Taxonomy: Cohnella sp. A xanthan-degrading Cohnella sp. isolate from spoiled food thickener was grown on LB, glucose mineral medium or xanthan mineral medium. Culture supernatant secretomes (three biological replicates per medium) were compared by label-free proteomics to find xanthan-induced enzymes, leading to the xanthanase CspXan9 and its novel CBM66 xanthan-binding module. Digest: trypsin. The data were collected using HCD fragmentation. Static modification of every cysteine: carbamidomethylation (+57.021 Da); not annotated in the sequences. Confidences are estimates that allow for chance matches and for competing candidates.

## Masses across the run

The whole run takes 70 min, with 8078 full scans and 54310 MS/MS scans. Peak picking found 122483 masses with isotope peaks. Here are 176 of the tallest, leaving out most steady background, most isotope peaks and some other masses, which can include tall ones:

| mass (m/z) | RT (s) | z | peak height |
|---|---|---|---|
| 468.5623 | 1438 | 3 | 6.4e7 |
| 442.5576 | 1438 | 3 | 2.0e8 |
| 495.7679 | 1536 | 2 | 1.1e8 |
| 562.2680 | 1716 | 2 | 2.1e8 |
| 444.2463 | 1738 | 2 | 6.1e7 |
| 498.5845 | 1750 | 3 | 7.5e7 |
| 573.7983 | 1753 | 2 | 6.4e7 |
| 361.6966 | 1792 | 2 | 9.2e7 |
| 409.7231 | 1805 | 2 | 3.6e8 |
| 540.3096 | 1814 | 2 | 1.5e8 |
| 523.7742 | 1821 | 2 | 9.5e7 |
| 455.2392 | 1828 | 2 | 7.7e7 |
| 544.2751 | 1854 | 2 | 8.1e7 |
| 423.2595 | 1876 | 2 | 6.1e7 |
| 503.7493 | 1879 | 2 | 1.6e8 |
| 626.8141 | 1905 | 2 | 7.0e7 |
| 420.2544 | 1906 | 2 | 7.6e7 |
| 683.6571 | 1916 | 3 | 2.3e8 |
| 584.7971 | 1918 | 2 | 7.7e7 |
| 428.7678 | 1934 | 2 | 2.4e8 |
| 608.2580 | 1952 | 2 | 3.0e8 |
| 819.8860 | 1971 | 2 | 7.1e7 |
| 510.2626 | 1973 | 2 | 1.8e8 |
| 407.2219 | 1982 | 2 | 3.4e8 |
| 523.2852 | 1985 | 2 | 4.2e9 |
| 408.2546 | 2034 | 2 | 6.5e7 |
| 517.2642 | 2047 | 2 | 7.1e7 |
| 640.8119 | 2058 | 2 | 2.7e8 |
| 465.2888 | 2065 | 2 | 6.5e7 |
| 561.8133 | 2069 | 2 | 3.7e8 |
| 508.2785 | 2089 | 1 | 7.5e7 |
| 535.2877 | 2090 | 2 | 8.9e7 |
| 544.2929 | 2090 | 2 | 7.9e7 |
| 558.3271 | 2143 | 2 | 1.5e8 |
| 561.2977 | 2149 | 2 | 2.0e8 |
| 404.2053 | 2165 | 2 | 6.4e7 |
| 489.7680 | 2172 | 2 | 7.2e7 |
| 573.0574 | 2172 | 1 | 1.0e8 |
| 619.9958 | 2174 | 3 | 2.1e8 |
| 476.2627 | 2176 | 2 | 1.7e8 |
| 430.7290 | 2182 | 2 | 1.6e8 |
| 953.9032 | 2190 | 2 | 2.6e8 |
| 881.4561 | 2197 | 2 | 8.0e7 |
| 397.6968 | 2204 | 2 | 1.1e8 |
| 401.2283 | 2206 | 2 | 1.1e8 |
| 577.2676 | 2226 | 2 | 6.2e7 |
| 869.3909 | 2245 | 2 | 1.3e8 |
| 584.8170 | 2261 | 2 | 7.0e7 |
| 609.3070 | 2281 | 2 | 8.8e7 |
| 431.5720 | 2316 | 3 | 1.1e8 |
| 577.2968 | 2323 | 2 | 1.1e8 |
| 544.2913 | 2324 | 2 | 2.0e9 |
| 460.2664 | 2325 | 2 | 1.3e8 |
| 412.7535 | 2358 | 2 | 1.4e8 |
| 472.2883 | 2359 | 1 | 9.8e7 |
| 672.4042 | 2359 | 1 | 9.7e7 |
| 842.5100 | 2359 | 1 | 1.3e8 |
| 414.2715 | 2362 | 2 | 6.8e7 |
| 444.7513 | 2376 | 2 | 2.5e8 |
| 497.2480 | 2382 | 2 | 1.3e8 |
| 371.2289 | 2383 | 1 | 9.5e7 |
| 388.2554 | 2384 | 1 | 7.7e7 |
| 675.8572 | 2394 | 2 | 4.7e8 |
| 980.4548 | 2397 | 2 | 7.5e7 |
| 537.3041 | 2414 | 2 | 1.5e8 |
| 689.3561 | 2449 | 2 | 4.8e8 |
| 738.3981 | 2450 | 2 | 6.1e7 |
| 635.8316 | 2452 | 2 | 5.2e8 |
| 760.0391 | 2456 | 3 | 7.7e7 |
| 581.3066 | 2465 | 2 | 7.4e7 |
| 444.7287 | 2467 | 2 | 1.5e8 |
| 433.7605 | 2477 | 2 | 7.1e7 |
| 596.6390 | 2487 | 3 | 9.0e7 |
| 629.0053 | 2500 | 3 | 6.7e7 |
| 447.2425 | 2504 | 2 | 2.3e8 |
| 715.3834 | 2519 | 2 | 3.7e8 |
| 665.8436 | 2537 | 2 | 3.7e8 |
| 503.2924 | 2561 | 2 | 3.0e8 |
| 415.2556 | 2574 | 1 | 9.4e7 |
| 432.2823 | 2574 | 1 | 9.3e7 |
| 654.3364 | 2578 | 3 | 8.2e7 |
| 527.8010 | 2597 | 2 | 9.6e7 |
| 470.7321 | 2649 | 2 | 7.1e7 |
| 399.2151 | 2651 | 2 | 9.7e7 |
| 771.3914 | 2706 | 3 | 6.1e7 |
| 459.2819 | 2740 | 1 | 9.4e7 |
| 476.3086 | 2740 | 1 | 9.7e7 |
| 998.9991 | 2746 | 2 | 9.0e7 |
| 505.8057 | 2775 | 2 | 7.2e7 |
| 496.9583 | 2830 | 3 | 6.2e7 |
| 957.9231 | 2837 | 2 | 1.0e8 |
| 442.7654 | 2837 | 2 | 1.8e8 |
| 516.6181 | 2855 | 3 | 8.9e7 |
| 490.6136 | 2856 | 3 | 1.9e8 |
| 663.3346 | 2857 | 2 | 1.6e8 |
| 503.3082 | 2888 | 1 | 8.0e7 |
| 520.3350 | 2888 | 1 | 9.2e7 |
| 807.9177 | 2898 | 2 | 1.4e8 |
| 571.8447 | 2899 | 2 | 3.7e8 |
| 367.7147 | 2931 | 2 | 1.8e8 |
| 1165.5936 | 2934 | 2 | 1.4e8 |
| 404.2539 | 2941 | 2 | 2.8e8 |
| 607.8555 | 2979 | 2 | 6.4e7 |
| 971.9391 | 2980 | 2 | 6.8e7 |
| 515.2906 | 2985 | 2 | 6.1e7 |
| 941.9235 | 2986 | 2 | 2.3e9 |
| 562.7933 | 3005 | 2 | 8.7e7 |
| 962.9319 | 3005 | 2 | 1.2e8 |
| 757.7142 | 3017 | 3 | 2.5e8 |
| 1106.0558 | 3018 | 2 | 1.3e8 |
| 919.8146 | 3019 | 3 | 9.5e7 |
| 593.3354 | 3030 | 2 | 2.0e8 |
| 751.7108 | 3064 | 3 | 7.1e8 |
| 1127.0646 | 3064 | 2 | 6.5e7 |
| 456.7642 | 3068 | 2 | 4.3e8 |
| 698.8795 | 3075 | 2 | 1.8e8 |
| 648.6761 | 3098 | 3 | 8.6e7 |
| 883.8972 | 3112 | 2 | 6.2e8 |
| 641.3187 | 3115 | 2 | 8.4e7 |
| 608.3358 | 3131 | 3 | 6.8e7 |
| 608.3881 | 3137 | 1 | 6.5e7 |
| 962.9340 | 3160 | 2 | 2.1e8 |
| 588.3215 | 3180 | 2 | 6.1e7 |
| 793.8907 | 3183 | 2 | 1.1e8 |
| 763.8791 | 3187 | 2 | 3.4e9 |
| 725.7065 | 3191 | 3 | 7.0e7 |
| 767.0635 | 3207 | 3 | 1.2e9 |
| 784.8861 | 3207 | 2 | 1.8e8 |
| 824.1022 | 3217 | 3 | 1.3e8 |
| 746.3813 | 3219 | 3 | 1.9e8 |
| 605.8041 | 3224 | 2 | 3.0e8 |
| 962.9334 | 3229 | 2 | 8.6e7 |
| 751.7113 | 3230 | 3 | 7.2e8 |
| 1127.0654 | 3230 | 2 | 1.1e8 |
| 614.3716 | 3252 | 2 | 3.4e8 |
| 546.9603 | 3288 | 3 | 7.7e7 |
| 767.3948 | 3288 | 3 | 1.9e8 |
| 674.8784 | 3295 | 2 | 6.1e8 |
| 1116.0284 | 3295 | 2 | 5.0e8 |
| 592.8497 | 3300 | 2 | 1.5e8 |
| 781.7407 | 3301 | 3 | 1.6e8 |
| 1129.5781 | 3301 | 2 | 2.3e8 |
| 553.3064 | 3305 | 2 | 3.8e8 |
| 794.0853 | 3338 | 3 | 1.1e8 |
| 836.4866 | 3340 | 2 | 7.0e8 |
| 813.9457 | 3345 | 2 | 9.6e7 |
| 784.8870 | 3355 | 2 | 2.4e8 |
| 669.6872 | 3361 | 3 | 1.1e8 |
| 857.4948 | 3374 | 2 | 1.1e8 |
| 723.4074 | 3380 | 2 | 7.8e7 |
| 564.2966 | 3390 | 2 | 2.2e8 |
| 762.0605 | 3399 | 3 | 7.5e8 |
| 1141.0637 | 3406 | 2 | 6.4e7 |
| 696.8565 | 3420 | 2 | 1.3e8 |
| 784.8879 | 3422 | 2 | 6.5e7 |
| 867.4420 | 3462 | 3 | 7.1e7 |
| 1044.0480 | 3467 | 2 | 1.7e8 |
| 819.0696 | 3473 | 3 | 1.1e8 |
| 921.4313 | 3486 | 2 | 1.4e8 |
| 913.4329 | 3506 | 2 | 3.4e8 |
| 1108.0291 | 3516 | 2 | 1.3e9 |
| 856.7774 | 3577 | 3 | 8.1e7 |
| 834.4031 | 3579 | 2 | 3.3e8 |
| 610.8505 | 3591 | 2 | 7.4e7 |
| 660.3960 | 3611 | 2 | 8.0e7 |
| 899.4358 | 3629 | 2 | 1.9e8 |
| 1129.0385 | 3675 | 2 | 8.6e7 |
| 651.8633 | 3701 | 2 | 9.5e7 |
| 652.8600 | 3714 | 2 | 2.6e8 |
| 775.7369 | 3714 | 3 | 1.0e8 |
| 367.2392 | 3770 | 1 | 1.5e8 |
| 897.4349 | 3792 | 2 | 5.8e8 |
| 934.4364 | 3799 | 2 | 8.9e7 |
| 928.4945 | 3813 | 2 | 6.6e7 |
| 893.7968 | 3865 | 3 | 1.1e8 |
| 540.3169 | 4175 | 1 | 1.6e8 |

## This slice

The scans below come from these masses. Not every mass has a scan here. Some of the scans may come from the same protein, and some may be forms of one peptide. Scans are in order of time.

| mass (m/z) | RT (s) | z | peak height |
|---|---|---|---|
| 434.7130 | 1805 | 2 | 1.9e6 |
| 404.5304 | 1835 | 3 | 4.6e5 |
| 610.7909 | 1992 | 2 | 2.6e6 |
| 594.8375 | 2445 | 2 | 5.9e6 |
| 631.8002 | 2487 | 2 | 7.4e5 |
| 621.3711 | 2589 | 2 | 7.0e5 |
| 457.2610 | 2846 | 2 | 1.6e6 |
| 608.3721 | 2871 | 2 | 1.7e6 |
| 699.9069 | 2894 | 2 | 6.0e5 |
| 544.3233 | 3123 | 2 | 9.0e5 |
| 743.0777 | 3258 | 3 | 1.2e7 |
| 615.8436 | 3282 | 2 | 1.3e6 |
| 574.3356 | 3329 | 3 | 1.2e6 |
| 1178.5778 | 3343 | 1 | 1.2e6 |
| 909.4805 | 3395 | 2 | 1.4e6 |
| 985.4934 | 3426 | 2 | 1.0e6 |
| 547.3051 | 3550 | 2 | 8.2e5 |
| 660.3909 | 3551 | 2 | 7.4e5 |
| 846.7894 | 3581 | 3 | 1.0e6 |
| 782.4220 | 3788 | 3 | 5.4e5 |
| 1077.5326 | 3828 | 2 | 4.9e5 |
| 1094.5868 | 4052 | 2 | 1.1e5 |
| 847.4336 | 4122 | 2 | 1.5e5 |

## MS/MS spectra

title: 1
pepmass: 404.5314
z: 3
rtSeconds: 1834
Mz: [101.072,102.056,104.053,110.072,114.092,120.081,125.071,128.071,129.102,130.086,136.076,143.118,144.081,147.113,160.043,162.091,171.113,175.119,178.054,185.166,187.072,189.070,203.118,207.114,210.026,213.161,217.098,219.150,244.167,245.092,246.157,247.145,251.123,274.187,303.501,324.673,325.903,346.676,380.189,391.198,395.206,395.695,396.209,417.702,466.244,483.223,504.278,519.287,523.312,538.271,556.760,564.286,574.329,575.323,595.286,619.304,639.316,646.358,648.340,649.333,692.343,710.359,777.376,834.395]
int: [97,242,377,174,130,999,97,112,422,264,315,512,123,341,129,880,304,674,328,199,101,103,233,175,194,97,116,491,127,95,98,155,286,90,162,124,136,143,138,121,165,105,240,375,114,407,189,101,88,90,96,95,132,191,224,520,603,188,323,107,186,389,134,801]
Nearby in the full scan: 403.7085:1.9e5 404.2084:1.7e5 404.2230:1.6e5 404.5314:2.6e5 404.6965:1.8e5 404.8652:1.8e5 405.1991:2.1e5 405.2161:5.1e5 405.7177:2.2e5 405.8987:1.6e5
What it could be: {"VFMGEEDTKR": "99%"}
Fragment annotation: imm E 102.056, imm M 104.053, imm F 120.081, y1 175.119, a2 219.150, b2 247.145, y5^2 324.673, y6-H2O^2 380.189, y7^2 417.702, y8^2 483.223, y4 519.287, y9^2 556.760, y5 648.340, y6 777.376, y7 834.395

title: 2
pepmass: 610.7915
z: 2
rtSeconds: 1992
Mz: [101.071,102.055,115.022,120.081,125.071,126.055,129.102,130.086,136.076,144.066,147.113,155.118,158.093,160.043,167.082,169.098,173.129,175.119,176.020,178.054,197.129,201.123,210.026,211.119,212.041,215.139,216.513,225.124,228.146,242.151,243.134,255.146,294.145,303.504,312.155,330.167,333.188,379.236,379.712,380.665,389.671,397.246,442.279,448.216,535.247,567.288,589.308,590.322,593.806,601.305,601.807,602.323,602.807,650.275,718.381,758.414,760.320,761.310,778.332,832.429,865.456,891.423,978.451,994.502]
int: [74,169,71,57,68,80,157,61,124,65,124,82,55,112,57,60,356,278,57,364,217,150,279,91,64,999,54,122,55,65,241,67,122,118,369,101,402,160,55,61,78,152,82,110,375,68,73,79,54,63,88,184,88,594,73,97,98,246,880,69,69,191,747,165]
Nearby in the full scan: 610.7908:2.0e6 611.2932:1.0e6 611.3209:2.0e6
What it could be: {"EISIQDSDGTR": "99%"}
Fragment annotation: imm Q 101.071, a1 102.055, y1-NH3 158.093, int(IS-CO) 173.129, y1 175.119, int(IS) 201.123, a2 215.139, b2-H2O 225.124, int(IQ) 242.151, b2 243.134, b3-H2O 312.155, b3 330.167, y3 333.188, y7-H2O^2 380.665, y7^2 389.671, y4 448.216, y5 535.247, y6 650.275, y7-H2O 760.320, y7-NH3 761.310, y7 778.332, y8 891.423, y9 978.451

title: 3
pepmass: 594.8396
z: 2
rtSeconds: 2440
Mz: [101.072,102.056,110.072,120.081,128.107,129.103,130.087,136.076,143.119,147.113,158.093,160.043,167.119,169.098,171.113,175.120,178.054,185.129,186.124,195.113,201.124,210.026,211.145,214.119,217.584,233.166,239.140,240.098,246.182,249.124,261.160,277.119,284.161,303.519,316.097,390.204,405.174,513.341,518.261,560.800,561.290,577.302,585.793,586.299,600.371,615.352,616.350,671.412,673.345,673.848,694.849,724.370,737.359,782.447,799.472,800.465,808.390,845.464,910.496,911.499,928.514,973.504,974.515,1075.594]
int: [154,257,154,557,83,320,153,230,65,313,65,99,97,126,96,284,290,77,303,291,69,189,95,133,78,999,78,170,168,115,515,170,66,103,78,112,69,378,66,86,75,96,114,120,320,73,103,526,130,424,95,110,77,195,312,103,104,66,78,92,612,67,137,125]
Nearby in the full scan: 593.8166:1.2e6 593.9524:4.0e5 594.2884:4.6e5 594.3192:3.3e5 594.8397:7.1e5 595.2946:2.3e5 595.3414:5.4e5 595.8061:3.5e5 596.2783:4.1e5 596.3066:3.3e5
What it could be: {"IFEQASPAVVK": "99%"}
Fragment annotation: imm Q 101.072, imm E 102.056, imm F 120.081, y1-H2O 129.103, y1-NH3 130.087, int(AV-CO) 143.119, y1 147.113, int(PA) 169.098, int(AV) 171.113, a2 233.166, y2 246.182, int(FE-CO) 249.124, b2 261.160, int(FE) 277.119, b3 390.204, y5 513.341, b4 518.261, y6 600.371, y7 671.412, y8-NH3 782.447, y8 799.472, y9-H2O 910.496, y9 928.514, y10 1075.594

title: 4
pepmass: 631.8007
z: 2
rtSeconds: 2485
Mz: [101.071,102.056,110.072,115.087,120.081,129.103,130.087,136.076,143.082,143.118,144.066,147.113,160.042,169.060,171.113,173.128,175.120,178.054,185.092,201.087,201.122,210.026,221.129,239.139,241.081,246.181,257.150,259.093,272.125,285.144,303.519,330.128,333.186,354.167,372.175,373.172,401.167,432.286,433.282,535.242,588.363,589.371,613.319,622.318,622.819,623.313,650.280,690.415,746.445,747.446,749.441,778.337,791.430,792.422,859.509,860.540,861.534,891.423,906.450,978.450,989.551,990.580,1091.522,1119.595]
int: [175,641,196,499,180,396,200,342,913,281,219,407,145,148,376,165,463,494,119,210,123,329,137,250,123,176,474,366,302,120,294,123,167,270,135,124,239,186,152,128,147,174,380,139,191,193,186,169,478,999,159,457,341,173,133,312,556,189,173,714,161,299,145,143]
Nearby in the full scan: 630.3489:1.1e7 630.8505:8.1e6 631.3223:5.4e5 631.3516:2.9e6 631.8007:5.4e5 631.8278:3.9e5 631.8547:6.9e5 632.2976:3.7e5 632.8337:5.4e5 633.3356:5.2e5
Compared with scan 2, the neutral mass is about 42.02 Da heavier. Recurring here: that scan's y1, y3, y5, y6, y7, y8 and y9. Moved by the same mass: that scan's b2 to 285.144.
What it could be: {"(ac)-EISIQDSDGTR": "80%"}
Fragment annotation: imm Q 101.071, imm E 102.056, a1 144.066, y1 175.120, a2 257.150, b2 285.144, y3 333.186, b3-H2O 354.167, b3 372.175, y5 535.242, b5 613.319, y6 650.280, y7 778.337, y8 891.423, y9 978.450, y10 1091.522

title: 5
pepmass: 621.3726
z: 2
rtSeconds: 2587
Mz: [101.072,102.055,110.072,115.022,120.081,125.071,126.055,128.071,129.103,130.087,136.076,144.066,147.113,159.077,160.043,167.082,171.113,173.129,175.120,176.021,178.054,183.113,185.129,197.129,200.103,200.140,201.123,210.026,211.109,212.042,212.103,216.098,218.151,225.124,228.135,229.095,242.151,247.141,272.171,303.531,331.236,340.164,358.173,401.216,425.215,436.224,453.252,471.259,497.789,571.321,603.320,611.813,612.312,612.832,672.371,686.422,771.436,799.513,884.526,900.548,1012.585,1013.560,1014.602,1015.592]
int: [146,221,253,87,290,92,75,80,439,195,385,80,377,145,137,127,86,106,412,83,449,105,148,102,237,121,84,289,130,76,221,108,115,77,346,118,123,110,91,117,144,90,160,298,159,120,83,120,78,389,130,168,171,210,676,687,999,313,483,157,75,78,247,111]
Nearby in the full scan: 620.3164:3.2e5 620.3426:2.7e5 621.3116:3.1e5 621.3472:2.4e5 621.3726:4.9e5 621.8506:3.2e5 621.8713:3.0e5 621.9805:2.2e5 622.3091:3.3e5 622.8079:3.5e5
What it could be: {"INNTIGQAVLAK": "90%"}
Fragment annotation: imm Q 101.072, y1-H2O 129.103, y1-NH3 130.087, y1 147.113, a2 200.140, y2-NH3 201.123, b2-NH3 211.109, y2 218.151, b2 228.135, y3 331.236, b4-H2O 425.215, y7 686.422, y8 799.513, y9 900.548, y10 1014.602

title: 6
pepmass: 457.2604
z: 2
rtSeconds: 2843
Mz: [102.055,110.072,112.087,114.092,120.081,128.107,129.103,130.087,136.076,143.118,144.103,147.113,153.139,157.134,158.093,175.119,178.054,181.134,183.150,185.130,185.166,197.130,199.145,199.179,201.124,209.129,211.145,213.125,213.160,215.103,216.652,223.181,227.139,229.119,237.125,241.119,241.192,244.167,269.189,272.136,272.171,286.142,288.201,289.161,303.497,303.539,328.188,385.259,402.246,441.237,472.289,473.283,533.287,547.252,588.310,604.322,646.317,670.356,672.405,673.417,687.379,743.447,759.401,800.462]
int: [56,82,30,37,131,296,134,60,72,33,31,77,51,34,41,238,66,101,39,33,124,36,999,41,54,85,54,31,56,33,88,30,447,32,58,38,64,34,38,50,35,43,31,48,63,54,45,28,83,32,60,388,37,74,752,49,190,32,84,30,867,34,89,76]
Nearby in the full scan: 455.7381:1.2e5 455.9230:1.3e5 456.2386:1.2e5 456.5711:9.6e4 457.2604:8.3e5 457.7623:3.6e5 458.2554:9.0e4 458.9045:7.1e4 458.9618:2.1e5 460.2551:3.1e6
What it could be: no confident match

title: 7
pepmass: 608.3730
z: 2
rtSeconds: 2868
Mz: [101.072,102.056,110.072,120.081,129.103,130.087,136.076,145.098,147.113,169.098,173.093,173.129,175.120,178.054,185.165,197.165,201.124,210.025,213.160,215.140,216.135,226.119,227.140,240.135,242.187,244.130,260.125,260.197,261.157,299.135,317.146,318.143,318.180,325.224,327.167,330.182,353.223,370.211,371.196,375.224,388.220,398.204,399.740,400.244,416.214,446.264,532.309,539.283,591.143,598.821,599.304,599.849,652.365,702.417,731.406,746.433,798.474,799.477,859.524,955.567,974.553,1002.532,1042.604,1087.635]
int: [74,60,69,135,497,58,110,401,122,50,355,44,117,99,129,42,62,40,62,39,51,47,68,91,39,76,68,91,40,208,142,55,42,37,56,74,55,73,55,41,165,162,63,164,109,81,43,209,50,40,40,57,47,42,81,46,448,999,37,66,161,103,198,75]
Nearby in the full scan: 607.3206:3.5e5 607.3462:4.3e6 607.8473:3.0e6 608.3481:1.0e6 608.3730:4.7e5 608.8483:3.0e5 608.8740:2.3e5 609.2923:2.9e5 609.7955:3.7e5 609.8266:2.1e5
What it could be: {"KIDLTLTIGNK": "90%"}
Fragment annotation: y1-H2O 129.103, y1-NH3 130.087, y1 147.113, b2 242.187, y2-NH3 244.130, y2 261.157, y3 318.180, y5 532.309, precursor-NH3^2 599.849, y7 746.433, y8 859.524, y9 974.553, y10 1087.635

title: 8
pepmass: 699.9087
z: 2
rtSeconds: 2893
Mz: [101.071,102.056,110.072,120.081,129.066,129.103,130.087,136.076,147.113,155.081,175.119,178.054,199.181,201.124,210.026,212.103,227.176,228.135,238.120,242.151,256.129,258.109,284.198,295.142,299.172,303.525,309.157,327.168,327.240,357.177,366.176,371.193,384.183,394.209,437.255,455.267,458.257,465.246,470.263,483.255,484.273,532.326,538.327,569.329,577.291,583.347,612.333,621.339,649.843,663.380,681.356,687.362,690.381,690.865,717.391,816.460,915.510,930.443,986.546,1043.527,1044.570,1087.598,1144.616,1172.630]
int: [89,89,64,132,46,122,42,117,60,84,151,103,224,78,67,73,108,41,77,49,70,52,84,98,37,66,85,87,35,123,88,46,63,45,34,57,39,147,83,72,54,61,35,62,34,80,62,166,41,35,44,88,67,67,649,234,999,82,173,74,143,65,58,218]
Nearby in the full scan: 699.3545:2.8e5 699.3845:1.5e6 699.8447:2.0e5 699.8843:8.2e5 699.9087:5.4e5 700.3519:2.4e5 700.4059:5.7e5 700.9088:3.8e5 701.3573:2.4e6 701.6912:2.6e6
What it could be: {"LLGAEVVPVTSGTR": "99%"}
Fragment annotation: int(GA-CO) 101.071, imm E 102.056, int(GA) 129.066, y1 175.119, a2 199.181, int(VT) 201.124, b2 227.176, int(LGA) 242.151, int(GAE) 258.109, b3 284.198, int(GAEV) 357.177, int(LGAE) 371.193, b5 484.273, b6 583.347, y7 717.391, y8 816.460, y10 1044.570, y12 1172.630

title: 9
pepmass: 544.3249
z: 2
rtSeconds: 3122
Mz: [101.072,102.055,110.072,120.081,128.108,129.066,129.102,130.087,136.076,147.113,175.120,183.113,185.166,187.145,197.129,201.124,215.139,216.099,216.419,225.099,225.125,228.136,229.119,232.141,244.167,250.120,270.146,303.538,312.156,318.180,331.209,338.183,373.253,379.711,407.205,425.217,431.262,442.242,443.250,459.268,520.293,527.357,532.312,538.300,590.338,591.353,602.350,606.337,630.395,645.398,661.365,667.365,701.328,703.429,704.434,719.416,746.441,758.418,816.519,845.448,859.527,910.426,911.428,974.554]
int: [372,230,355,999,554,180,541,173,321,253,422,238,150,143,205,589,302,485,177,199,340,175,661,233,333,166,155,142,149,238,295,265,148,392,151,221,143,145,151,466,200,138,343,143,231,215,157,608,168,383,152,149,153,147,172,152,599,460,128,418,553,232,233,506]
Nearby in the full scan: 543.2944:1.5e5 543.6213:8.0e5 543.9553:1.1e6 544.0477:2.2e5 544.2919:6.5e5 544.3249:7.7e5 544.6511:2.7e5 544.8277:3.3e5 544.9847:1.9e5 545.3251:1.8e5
Against scan 7, this peptide measures about 128.10 Da lighter. Shared peaks include that scan's y1, y3, y5, y7, y8 and y9.
What it could be: {"IDLTLTIGNK": "99%"}
Fragment annotation: y1-H2O 129.102, y1-NH3 130.087, y1 147.113, a2 201.124, b2 229.119, y3 318.180, y4 431.262, b4 443.250, y5 532.312, y6 645.398, y7 746.441, y8 859.527, y9 974.554
Probable co-eluting peptide: SHLSLQEDLFQVGR/3 at m/z 543.62, with y1 175.120, b2 225.099, y2 232.141, y3 331.209, b3 338.183, b4 425.217, y4 459.268, b5 538.300, y5 606.337, b8 910.426

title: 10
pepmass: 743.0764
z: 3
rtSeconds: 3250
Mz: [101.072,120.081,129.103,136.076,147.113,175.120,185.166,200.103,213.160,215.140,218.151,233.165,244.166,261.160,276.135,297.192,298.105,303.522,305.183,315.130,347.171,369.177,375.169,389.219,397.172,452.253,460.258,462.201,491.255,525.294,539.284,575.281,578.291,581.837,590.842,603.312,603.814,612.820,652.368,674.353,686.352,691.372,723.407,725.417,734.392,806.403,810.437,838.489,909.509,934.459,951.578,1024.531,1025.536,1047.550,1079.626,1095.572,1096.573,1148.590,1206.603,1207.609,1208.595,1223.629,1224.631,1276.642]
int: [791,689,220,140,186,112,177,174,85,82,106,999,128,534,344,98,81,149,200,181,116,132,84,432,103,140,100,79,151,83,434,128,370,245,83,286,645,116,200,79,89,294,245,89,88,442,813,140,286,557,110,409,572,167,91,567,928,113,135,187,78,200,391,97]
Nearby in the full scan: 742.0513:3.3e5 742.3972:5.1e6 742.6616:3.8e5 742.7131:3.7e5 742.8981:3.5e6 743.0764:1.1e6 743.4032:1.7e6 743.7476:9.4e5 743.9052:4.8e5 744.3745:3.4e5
What it could be: {"IPAKPSPFIGATLQDISSSAAR": "90%"}
Fragment annotation: imm Q 101.072, imm F 120.081, y1 175.120, int(PAK) 297.192, int(FIGA) 389.219, y5 491.255, y6 578.291, b12-H2O^2 581.837, b12^2 590.842, y7-NH3 674.353, y14-H2O^2 686.352, y7 691.372, y8 806.403, b8 838.489, y9 934.459, b9 951.578, y10 1047.550, b11 1079.626, y11 1148.590, y13 1276.642

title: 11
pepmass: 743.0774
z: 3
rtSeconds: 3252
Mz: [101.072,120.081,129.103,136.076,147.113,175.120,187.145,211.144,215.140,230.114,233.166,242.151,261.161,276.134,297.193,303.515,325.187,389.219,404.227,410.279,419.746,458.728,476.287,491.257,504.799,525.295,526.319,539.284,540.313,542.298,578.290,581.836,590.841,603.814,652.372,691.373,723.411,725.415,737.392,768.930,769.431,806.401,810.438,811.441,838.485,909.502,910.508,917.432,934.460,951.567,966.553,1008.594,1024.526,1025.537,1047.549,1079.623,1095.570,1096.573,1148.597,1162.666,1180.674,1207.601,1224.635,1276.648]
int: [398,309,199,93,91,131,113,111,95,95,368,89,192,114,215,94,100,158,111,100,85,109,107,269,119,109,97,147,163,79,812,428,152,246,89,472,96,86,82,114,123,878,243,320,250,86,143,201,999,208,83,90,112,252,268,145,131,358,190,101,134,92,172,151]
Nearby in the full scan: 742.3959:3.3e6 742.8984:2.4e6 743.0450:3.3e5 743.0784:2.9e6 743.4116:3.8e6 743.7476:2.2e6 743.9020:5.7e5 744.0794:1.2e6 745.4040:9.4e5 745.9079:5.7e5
Same precursor as scan 10 and at about the same time. Recurring here: that scan's y5, y6, y7, y8, y9, y10, y11 and y13.
What it could be: {"IPAKPSPFIGATLQDISSSAAR": "99%"}
Fragment annotation: imm Q 101.072, imm F 120.081, y1 175.120, int(TL-CO) 187.145, b2 211.144, int(TL) 215.140, int(GAT) 230.114, int(FI-CO) 233.166, int(LQ) 242.151, int(FI) 261.161, int(PAK) 297.193, int(FIGA) 389.219, y4 404.227, b4 410.279, b8^2 419.746, y9-H2O^2 458.728, b9^2 476.287, y5 491.257, b10^2 504.799, b11^2 540.313, int(PSPFI) 542.298, y6 578.290, b12-H2O^2 581.836, b12^2 590.841, y7 691.373, precursor-NH3^3 737.392, b15^2 768.930, b15^2+i 769.431, y8 806.401, b8 838.485, y9-NH3 917.432, y9 934.460, b9 951.567, b10 1008.594, y10 1047.549, b11 1079.623, y11 1148.597, b12-H2O 1162.666, b12 1180.674, y13 1276.648

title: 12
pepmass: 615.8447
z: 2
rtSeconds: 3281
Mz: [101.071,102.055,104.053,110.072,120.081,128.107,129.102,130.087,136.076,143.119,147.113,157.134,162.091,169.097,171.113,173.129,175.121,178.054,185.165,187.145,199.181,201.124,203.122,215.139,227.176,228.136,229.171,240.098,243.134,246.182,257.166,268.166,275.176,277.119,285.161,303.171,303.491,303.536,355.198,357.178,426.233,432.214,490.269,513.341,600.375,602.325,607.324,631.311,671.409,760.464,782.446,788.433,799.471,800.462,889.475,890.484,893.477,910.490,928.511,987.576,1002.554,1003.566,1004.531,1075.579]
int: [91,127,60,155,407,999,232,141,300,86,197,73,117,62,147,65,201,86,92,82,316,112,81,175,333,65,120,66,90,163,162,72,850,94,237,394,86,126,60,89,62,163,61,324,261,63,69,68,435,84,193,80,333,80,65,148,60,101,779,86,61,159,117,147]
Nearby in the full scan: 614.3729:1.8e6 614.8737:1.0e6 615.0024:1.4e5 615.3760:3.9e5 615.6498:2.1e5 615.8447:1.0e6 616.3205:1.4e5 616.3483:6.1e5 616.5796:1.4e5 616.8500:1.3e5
Compared with scan 3, the neutral mass is about 42.01 Da heavier. The peaks in common include that scan's y1, y2, y5, y6, y7, y8, y9 and y10. Shifted by that mass: that scan's b2 to 303.171, b3 to 432.214.
What it could be: {"(ac)-IFEQASPAVVK": "75%"}
Fragment annotation: imm Q 101.071, imm E 102.055, imm F 120.081, a1 128.107, y1-H2O 129.102, y1-NH3 130.087, int(AV-CO) 143.119, y1 147.113, int(PA) 169.097, int(AV) 171.113, y2 246.182, int(PAV) 268.166, a2 275.176, int(FE) 277.119, b2-H2O 285.161, b2 303.171, int(SPAV) 355.198, b3 432.214, y5 513.341, y6 600.375, precursor-NH3^2 607.324, b5 631.311, y7 671.409, y8-NH3 782.446, y8 799.471, y9 928.511, y10 1075.579

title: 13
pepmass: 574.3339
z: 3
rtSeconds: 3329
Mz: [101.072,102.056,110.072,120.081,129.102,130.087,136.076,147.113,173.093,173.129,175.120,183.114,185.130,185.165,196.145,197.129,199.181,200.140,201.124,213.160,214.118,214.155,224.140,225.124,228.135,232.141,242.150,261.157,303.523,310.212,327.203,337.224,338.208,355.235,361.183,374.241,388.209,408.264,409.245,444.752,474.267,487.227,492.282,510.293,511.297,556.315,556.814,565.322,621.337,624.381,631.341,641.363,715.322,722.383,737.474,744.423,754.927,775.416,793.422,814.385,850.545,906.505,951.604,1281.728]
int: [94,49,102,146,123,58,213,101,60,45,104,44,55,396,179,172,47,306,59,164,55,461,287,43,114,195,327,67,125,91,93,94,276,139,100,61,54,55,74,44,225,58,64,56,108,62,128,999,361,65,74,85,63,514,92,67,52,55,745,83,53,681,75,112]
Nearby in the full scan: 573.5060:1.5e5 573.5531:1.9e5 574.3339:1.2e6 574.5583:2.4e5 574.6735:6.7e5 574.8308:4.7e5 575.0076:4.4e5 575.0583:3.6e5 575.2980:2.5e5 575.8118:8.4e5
What it could be: {"IVNISDQTLLIHLGGK": "90%"}
Fragment annotation: imm Q 101.072, imm H 110.072, y1-H2O 129.102, y1-NH3 130.087, y1 147.113, a2 185.165, b2 213.160, y3 261.157, b3 327.203, y4 374.241, b5-NH3 510.293, y5 511.297, y6 624.381, y12^2 641.363, y7 737.474, y14^2 754.927, y8 850.545, y9 951.604, y12 1281.728

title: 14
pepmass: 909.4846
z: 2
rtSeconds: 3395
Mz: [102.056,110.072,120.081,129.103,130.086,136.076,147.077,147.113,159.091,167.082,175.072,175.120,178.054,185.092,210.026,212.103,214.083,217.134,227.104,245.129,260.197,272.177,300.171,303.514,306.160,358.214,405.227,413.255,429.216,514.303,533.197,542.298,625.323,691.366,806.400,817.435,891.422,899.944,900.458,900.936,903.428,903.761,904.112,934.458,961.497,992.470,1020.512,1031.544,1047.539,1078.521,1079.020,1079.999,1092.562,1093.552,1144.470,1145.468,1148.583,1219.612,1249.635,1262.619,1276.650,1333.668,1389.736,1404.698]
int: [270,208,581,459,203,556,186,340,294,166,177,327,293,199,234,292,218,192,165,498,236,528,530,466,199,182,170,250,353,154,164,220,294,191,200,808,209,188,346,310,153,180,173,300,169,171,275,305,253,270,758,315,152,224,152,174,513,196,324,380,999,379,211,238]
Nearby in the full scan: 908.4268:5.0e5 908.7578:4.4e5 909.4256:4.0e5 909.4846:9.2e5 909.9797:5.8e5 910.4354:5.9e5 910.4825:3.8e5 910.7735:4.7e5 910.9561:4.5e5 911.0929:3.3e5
Relative to scan 10, the neutral mass is about 409.25 Da lighter. Shared peaks include that scan's y1, y7, y8, y9, y10, y11 and y13.
What it could be: {"PSPFIGATLQDISSSAAR": "99%"}
Fragment annotation: imm F 120.081, b2-H2O 167.082, y1 175.120, b2 185.092, y3-NH3 300.171, int(PFI) 358.214, b4 429.216, a5 514.303, b5 542.298, y7 691.366, y8 806.400, y16^2 817.435, precursor-H2O^2 900.458, y9 934.458, y10 1047.539, y11 1148.583, y12 1219.612, y13 1276.650, y14 1389.736

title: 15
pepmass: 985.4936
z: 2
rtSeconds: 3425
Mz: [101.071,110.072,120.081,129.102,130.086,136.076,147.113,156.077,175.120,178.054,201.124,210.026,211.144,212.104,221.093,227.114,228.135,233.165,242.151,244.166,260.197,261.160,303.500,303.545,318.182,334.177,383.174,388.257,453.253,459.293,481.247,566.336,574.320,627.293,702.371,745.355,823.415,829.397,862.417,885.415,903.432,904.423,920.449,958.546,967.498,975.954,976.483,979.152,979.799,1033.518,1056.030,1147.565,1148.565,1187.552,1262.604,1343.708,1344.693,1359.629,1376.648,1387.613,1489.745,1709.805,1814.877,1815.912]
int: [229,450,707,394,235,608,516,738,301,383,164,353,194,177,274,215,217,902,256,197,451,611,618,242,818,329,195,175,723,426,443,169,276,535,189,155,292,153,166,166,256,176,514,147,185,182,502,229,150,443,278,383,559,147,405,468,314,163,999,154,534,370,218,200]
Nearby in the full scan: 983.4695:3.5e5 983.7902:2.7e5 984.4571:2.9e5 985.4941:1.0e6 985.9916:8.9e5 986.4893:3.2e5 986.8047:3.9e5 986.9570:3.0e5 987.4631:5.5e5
What it could be: unassigned

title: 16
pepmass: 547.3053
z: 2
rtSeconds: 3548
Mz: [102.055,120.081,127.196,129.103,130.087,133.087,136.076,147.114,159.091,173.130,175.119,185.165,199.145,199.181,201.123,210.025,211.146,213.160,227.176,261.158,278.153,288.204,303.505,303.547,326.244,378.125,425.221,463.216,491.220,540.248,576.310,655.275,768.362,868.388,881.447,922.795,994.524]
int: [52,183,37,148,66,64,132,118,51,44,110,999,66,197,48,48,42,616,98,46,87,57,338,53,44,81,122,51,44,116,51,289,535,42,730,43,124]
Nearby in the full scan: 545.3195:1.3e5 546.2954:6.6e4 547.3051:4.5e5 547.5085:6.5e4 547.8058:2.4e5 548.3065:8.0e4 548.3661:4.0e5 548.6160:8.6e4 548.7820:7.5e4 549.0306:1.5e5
What it could be: {"VLIIDDFMK": "99%"}
Fragment annotation: imm F 120.081, y1-H2O 129.103, y1-NH3 130.087, y1 147.114, a2 185.165, int(LI-CO) 199.181, b2 213.160, int(LI) 227.176, y2 278.153, b3 326.244, y3 425.221, y4 540.248, y5 655.275, y6 768.362, y7 881.447, y8 994.524

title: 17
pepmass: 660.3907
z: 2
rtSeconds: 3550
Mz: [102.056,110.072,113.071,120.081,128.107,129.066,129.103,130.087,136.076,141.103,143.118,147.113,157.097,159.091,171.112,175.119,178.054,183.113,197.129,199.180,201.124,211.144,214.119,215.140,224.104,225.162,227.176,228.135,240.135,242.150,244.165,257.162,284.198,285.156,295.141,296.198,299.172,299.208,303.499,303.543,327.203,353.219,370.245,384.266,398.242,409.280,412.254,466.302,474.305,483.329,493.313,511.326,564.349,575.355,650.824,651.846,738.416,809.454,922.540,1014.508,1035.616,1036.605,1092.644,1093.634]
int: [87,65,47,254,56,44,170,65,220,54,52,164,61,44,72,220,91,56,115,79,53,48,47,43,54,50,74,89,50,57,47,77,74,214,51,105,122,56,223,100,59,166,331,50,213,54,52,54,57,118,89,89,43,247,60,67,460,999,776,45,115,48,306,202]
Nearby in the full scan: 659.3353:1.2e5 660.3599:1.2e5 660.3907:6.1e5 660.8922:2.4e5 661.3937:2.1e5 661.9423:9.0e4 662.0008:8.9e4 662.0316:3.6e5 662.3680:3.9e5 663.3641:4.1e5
What it could be: {"(ac)-KGAVGGKVYAISK": "25%", "K(ac)GAVGGKVYAISK": "5%"}
Fragment annotation (top candidate): y1-H2O 129.103, y1-NH3 130.087, imm Y 136.076, a1 143.118, y1 147.113, b1 171.112, int(VGG) 214.119, b2 228.135, int(GAVG) 285.156, b3 299.172, a4 370.245, b4 398.242, y9 922.540, y11 1092.644

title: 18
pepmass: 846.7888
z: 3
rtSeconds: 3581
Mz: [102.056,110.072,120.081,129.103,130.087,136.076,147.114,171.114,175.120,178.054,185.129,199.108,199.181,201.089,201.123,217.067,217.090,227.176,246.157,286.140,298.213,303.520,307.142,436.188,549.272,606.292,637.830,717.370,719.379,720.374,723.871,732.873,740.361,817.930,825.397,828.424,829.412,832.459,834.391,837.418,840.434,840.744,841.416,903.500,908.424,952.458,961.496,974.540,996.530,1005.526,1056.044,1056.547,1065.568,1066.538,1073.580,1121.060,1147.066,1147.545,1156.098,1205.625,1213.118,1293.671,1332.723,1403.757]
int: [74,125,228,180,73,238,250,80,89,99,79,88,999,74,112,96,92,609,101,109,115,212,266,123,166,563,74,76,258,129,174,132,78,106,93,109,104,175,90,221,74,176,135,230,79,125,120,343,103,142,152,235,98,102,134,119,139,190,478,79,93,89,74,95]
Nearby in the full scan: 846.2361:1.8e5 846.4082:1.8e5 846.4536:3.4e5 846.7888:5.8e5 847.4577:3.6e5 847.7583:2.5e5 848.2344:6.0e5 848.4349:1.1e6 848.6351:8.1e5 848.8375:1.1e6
What it could be: {"IIAETGAGQHGVASATVAALLGLECK with an M+1 precursor": "99%"}
Fragment annotation: imm E 102.056, imm H 110.072, y1-H2O 129.103, y1-NH3 130.087, y1 147.114, int(VA) 171.114, int(IA) 185.129, a2 199.181, int(AE) 201.089, int(TV) 201.123, b2 227.176, b3 298.213, y2 307.142, y3 436.188, y4 549.272, y5 606.292, b14-H2O^2 637.830, y6 719.379, b16-H2O^2 723.871, b16^2 732.873, b18^2 817.930, y7 832.459, y8 903.500, y9 974.540, y21-H2O^2 996.530, y21^2 1005.526, y22^2 1056.044, y22^2+i 1056.547, y24^2 1156.098, b13 1205.625, y13 1332.723, y14 1403.757

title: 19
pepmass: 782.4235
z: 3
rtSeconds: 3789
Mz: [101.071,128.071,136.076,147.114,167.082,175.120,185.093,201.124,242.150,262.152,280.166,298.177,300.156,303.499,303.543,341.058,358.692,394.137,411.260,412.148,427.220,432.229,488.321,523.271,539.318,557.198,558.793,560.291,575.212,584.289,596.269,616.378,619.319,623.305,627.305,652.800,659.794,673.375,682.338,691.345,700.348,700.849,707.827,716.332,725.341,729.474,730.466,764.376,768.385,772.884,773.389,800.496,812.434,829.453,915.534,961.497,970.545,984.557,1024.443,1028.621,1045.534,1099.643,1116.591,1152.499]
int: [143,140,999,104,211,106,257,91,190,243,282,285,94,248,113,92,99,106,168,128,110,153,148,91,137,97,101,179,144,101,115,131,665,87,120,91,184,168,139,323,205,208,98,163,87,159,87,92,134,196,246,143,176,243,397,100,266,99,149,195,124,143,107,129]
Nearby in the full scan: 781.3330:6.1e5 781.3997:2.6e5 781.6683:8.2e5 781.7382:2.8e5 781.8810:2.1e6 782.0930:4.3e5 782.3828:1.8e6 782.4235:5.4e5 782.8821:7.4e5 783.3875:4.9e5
What it could be: {"RAEYVPITDAEALDALQLLSR with an M+1 precursor": "99%"}
Fragment annotation: imm Q 101.071, imm Y 136.076, y1 175.120, int(LS) 201.124, int(LQ) 242.150, y2 262.152, int(ALD) 300.156, b6^2 358.692, int(VPIT) 411.260, int(PITD) 427.220, y4 488.321, b9^2 523.271, b10^2 558.793, y5 616.378, b5 619.319, b11^2 623.305, int(PITDAE) 627.305, y6 729.474, b14-NH3^2 764.376, b14^2 772.884, b14^2+i 773.389, y7 800.496, b7-NH3 812.434, b7 829.453, y8 915.534, y9 1028.621, b9 1045.534, y10 1099.643

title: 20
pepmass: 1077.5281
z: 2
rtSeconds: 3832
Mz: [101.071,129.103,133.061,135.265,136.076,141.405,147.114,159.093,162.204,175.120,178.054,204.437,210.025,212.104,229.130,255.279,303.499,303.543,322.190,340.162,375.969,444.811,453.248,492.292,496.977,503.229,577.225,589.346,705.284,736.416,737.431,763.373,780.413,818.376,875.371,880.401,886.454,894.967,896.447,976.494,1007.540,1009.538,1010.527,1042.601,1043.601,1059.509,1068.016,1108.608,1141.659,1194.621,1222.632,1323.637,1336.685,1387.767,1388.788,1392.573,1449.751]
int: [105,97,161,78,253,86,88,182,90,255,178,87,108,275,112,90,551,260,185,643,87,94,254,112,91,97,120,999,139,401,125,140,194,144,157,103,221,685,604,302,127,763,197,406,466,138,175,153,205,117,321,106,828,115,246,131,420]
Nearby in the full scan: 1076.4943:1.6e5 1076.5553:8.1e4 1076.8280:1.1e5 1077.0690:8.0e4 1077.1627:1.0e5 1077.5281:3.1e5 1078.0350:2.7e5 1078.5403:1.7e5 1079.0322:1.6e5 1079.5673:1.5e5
What it could be: {"SDYPNQINNVLCFPGIFR": "99%"}
Fragment annotation: imm Q 101.071, imm Y 136.076, y1 175.120, int(PN) 212.104, y2 322.190, int(PNQ) 340.162, int(PNQI) 453.248, y4 492.292, int(YPNQ) 503.229, b5 577.225, y5 589.346, b6 705.284, y6 736.416, b7 818.376, y15-NH3^2 886.454, y15^2 894.967, y7 896.447, y16^2 976.494, y8 1009.538, y9 1108.608, y10 1222.632, y11 1336.685, y12 1449.751

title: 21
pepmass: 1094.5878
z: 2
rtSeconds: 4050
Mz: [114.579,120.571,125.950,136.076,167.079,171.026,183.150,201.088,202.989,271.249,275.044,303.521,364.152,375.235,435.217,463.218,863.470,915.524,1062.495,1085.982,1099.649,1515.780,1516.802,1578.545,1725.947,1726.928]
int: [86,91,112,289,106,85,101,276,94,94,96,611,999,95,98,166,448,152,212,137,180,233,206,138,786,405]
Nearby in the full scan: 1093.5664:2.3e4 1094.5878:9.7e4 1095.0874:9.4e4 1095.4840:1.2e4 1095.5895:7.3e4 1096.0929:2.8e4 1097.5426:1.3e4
What it could be: {"AEYVPITDAEALDALQLLSR": "90%"}
Fragment annotation: imm Y 136.076, b2 201.088, b3 364.152, y3 375.235, b4 463.218, y16^2 863.470, y8 915.524, y10 1099.649, y14 1515.780, y16 1725.947

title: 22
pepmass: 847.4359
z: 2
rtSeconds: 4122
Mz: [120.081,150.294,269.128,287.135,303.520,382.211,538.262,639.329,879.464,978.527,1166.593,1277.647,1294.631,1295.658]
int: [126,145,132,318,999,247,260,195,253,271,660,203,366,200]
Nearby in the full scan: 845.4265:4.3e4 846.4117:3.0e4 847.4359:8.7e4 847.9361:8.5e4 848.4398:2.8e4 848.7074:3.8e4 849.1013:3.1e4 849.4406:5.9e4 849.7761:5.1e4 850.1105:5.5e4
What it could be: {"AGGTIQGMVDLLSEFR": "90%"}
Fragment annotation: imm F 120.081, b4-H2O 269.128, b4 287.135, b5-H2O 382.211, y4 538.262, y7 879.464, y8 978.527, y10 1166.593

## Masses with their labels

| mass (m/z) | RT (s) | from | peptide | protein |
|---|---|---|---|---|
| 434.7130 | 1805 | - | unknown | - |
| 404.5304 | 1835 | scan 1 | VFMGEEDTKR | trpB |
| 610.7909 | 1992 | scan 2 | EISIQDSDGTR | Trypsin-like peptidase domain-containing protein (A0ABT6TEB9) |
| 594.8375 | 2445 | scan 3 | IFEQASPAVVK | Trypsin-like peptidase domain-containing protein (A0ABT6TEB9) |
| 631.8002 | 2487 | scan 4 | (ac)-EISIQDSDGTR (uncertain) | Trypsin-like peptidase domain-containing protein (A0ABT6TEB9), if the peptide is right |
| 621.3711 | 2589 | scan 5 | INNTIGQAVLAK | trpB |
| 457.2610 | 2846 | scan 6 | unknown | - |
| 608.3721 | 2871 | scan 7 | KIDLTLTIGNK | Trypsin-like peptidase domain-containing protein (A0ABT6TEB9) |
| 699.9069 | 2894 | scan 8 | LLGAEVVPVTSGTR | trpB |
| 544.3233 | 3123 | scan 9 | IDLTLTIGNK | Trypsin-like peptidase domain-containing protein (A0ABT6TEB9) |
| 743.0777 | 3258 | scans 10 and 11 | IPAKPSPFIGATLQDISSSAAR | Trypsin-like peptidase domain-containing protein (A0ABT6TEB9) |
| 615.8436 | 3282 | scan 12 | (ac)-IFEQASPAVVK (uncertain) | Trypsin-like peptidase domain-containing protein (A0ABT6TEB9), if the peptide is right |
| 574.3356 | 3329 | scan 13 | IVNISDQTLLIHLGGK | NAD-dependent malic enzyme (A0ABT6TD71) |
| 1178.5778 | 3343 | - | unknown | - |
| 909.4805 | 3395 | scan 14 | PSPFIGATLQDISSSAAR | Trypsin-like peptidase domain-containing protein (A0ABT6TEB9) |
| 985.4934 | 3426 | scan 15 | unknown | - |
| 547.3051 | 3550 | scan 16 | VLIIDDFMK | purR |
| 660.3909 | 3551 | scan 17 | (ac)-KGAVGGKVYAISK (only a guess) | Extracellular solute-binding protein (A0ABT6THJ9), if the peptide is right |
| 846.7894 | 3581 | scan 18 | IIAETGAGQHGVASATVAALLGLECK with an M+1 precursor | trpB |
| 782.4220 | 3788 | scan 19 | RAEYVPITDAEALDALQLLSR with an M+1 precursor | trpB |
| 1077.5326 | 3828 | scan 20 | SDYPNQINNVLCFPGIFR | NAD-dependent malic enzyme (A0ABT6TD71) |
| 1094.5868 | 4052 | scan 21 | AEYVPITDAEALDALQLLSR | trpB |
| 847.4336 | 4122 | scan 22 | AGGTIQGMVDLLSEFR | purR |

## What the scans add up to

- Scans 1, 5, 8, 18, 19 and 21: 6 peptides of Tryptophan synthase beta chain (trpB, A0ABT6TFM1, Cohnella hashimotonis). These scans cover residues 93-104, 111-146, 156-169 and 326-346 of its 400 residues.
- Scans 2, 3, 7, 9, 10, 11 and 14: 6 peptides of Trypsin-like peptidase domain-containing protein (KB449_06865, A0ABT6TEB9, Cohnella hashimotonis). These scans cover residues 207-217, 379-389, 453-474 and 543-553 of its 570 residues. Scans 4 and 12 may belong here too.
- Scans 13 and 20: 2 peptides of NAD-dependent malic enzyme (KB449_07385, A0ABT6TD71, Cohnella hashimotonis). These scans cover residues 72-87 and 377-394 of its 478 residues.
- Scans 16 and 22: 2 peptides of Pur operon repressor (purR, A0ABT6TRT6, Cohnella hashimotonis). These scans cover residues 200-224 of its 275 residues.